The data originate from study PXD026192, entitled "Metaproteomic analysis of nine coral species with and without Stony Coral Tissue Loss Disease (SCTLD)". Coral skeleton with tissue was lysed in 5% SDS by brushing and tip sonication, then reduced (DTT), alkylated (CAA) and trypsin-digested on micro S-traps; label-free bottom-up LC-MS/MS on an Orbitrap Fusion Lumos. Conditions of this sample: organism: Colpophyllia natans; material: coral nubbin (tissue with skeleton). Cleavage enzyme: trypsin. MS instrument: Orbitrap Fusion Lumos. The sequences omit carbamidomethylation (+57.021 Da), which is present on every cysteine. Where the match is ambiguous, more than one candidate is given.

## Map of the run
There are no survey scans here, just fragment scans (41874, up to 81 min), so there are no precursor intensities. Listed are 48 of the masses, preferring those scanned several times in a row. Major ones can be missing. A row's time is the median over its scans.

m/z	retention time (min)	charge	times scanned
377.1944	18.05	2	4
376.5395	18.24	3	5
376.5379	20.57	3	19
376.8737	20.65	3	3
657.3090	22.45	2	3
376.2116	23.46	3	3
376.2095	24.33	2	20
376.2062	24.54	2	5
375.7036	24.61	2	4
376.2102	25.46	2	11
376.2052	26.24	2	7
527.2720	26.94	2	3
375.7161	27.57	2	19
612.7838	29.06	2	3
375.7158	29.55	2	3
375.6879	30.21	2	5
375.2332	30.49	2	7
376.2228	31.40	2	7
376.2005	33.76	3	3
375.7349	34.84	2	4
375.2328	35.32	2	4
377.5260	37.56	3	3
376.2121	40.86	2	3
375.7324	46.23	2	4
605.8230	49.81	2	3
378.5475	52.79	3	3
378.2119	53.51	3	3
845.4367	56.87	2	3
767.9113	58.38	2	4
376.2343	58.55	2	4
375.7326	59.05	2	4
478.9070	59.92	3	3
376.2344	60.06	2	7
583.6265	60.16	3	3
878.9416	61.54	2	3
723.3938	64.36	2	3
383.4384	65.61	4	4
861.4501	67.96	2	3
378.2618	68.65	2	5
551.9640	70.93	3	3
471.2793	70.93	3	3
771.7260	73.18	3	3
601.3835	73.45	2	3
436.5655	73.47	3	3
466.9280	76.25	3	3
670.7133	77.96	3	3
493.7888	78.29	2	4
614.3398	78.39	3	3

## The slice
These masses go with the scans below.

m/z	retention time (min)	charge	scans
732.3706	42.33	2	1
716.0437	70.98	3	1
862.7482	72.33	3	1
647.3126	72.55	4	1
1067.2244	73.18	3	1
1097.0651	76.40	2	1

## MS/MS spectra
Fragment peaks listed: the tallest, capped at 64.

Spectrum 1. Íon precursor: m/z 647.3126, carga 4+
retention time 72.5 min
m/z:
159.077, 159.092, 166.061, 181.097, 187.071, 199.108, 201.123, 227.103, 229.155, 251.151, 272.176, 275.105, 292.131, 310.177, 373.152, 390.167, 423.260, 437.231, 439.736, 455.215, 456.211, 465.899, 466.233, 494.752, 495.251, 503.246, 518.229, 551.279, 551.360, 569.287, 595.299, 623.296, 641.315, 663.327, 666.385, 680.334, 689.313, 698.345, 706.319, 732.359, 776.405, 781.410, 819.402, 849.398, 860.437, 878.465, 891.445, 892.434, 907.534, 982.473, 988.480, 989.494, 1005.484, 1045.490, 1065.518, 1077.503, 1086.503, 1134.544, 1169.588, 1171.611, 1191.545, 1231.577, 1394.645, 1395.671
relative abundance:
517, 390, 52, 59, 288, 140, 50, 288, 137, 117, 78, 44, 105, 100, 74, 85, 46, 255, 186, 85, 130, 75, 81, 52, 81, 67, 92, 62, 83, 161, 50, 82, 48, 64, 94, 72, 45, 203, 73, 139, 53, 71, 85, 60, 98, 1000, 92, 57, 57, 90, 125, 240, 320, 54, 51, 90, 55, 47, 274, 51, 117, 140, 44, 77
Call: GEWIHPEIDNPEYQPDDKLYK
Match confidence: 0.99
Other contenders: none close
Marked peaks: a(2) (159.08), imm. W (159.09), b(2) (187.07), int. PE-CO (199.11), int. PE (227.10), int. IH (251.15), int. YQ (292.13), y(2) (310.18), b(3) (373.15), int. PEY (390.17), y(3) (423.26), int. WIH (437.23), y(7) 2+ (439.74), int. PEID (455.22), int. PDDK (456.21), y(11) 3+ (465.90), y(11) 3+ 13C (466.23), y(8)-NH3 2+ (495.25), int. PEYQ (518.23), y(4) (551.36), a(5) (595.30), b(5) (623.30), y(5) (666.39), y(11) 2+ (698.35), int. PDDKLY (732.36), y(6) (781.41), b(7) (849.40), y(7) (878.47), y(16) 2+ (982.47), y(8)-NH3 (989.49), b(9) (1077.50), y(9) (1169.59), b(10) (1191.55), y(11) (1395.67)

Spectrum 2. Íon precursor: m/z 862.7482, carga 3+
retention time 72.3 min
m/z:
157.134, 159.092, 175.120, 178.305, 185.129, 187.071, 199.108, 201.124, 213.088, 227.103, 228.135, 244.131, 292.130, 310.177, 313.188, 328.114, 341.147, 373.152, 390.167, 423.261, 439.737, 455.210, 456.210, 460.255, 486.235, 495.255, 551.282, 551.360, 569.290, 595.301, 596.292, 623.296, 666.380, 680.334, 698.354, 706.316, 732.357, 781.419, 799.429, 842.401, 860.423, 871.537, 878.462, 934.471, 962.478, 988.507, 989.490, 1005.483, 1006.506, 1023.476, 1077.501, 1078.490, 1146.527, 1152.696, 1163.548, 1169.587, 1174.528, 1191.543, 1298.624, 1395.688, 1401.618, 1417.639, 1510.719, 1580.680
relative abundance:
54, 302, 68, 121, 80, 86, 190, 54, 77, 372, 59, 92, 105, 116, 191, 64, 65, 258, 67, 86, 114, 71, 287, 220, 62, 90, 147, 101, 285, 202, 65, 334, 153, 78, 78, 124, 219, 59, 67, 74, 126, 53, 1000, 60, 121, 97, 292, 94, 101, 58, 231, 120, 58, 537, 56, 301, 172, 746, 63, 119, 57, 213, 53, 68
The same neutral mass as scan 1, in a different charge state and at about the same time. The peaks in common include that scan's y(4), y(5), y(6), y(7), y(7) 2+, y(9), y(11) and y(11) 2+.
Call: GEWIHPEIDNPEYQPDDKLYK
Match confidence: 0.99
Other contenders: none close
Marked peaks: imm. W (159.09), b(2) (187.07), int. PE-CO (199.11), int. PD (213.09), int. PE (227.10), int. DK (244.13), int. YQ (292.13), y(2) (310.18), int. PDD (328.11), int. NPE (341.15), b(3) (373.15), int. PEY (390.17), y(3) (423.26), y(7) 2+ (439.74), int. PDDK (456.21), b(4) (486.24), y(8)-NH3 2+ (495.26), y(4) (551.36), int. PDDKL (569.29), a(5) (595.30), b(5) (623.30), y(5) (666.38), y(11) 2+ (698.35), int. PDDKLY (732.36), y(6) (781.42), y(14)-H2O 2+ (860.42), y(7) (878.46), b(8) (962.48), y(8)-H2O (988.51), y(8)-NH3 (989.49), y(8) (1006.51), b(9) (1077.50), a(10) (1163.55), y(9) (1169.59), b(10)-NH3 (1174.53), b(10) (1191.54), y(10) (1298.62), y(11) (1395.69), b(12) (1417.64), b(13) (1580.68)

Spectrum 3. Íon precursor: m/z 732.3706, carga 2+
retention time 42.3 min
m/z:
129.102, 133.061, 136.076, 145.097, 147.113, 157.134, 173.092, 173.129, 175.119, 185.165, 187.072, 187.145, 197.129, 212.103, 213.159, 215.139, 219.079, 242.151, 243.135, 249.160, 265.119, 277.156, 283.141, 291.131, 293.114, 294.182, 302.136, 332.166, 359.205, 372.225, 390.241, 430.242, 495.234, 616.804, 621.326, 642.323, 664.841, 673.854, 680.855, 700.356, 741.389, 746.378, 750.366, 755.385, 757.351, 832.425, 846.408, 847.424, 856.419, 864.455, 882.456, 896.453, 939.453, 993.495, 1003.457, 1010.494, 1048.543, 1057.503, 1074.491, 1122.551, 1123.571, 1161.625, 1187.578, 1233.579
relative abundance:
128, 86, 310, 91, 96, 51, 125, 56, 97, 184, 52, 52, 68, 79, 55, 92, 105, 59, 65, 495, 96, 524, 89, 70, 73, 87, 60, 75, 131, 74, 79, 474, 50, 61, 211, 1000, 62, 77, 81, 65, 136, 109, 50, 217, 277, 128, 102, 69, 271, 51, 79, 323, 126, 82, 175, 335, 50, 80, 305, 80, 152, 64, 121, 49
Call: YLIAM(+15.99)VDPDAPSR
Match confidence: 0.90
Other contenders: none close
Marked peaks: imm. Y (136.08), y(1) (175.12), int. DA (187.07), int. AM(+15.99) (219.08), a(2) (249.16), b(2) (277.16), int. IAM(+15.99) (332.17), y(3) (359.21), b(3)-H2O (372.23), b(3) (390.24), y(4) (430.24), y(6) (642.32), y(7) (757.35), y(8) (856.42), y(9)-CH4SO (939.45), y(9) (1003.46), y(10)-CH4SO (1010.49), y(10) (1074.49), y(11)-CH4SO (1123.57), y(11) (1187.58)

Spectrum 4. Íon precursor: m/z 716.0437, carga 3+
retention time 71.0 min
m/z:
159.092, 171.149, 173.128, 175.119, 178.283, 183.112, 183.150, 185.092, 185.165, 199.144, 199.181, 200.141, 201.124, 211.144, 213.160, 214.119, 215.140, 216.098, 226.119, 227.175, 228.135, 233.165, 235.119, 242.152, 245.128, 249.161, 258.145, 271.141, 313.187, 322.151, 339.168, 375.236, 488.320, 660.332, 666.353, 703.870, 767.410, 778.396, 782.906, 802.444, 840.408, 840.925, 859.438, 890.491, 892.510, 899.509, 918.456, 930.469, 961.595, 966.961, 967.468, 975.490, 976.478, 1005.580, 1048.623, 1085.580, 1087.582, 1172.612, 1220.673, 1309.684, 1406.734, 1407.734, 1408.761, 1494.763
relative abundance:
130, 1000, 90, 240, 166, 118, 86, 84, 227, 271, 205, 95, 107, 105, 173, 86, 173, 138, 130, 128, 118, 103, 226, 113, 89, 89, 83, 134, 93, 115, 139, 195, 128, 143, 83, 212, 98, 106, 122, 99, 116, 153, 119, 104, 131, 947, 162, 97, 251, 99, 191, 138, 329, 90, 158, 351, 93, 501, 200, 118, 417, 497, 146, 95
Call: VVNGENAAPHAWPWQISLR via the M+1 peak
Match confidence: 0.90
Other contenders: none close
Marked peaks: imm. W (159.09), a(2) (171.15), y(1) (175.12), b(2) (199.14), int. VNG (271.14), b(3) (313.19), y(3) (375.24), y(4) (488.32), y(7) (899.51), y(8) (1085.58)

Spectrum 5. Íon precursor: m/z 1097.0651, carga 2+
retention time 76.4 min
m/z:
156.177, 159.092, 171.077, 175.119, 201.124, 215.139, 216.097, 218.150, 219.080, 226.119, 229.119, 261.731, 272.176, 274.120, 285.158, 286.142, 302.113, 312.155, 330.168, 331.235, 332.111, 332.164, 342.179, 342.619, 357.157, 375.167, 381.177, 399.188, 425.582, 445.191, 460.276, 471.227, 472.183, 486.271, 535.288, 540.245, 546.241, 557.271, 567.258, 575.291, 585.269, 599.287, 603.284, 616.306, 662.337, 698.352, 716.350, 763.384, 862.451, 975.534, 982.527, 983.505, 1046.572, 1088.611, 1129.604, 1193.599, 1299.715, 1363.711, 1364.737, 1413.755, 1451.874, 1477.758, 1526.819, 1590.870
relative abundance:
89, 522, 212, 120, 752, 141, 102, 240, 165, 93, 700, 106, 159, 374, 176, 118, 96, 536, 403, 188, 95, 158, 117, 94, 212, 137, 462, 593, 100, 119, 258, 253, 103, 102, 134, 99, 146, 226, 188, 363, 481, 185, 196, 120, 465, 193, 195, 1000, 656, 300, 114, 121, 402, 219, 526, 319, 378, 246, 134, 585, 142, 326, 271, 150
Call: DLTSWINGIM(+15.99)ALVTSDELAK
Match confidence: 0.99
Other contenders: none close
Marked peaks: imm. W (159.09), a(2) (201.12), int. LT (215.14), y(2) (218.15), int. M(+15.99)A (219.08), b(2) (229.12), int. SW (274.12), int. ING (285.16), b(3)-H2O (312.16), b(3) (330.17), y(3) (331.24), int. SDE (332.11), int. IM(+15.99)A (332.16), int. TSW-H2O (357.16), int. TSW (375.17), b(4)-H2O (399.19), int. SDEL (445.19), y(4) (460.28), b(5)-H2O (585.27), b(5) (603.28), y(6) (662.34), b(6)-H2O (698.35), y(7) (763.38), y(8) (862.45), y(9) (975.53), y(10) (1046.57), y(11)-CH4SO (1129.60), y(11) (1193.60), y(13)-CH4SO (1299.72), y(13) (1363.71), y(14)-CH4SO (1413.76), y(14) (1477.76)

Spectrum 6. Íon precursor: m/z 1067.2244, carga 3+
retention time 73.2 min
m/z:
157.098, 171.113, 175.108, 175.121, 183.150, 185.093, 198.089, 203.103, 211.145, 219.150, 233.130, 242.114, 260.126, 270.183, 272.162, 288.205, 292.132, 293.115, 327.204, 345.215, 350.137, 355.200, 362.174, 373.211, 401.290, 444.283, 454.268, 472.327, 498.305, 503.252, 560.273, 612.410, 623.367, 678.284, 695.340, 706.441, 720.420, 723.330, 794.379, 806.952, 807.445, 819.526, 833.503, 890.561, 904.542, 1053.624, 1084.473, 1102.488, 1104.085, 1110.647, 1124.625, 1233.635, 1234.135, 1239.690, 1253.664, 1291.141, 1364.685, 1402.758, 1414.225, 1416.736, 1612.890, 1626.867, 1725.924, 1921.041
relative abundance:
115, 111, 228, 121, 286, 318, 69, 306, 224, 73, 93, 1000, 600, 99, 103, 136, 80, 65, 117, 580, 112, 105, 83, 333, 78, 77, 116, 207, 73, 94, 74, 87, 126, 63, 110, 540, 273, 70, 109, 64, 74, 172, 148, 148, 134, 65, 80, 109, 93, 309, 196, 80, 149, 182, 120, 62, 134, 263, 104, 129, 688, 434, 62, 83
Call: no confident match

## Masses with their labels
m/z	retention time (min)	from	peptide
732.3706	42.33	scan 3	YLIAM(+15.99)VDPDAPSR
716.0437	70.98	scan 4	VVNGENAAPHAWPWQISLR via the M+1 peak
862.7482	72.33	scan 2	GEWIHPEIDNPEYQPDDKLYK
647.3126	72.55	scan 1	GEWIHPEIDNPEYQPDDKLYK
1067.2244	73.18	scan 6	not assigned
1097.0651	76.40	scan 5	DLTSWINGIM(+15.99)ALVTSDELAK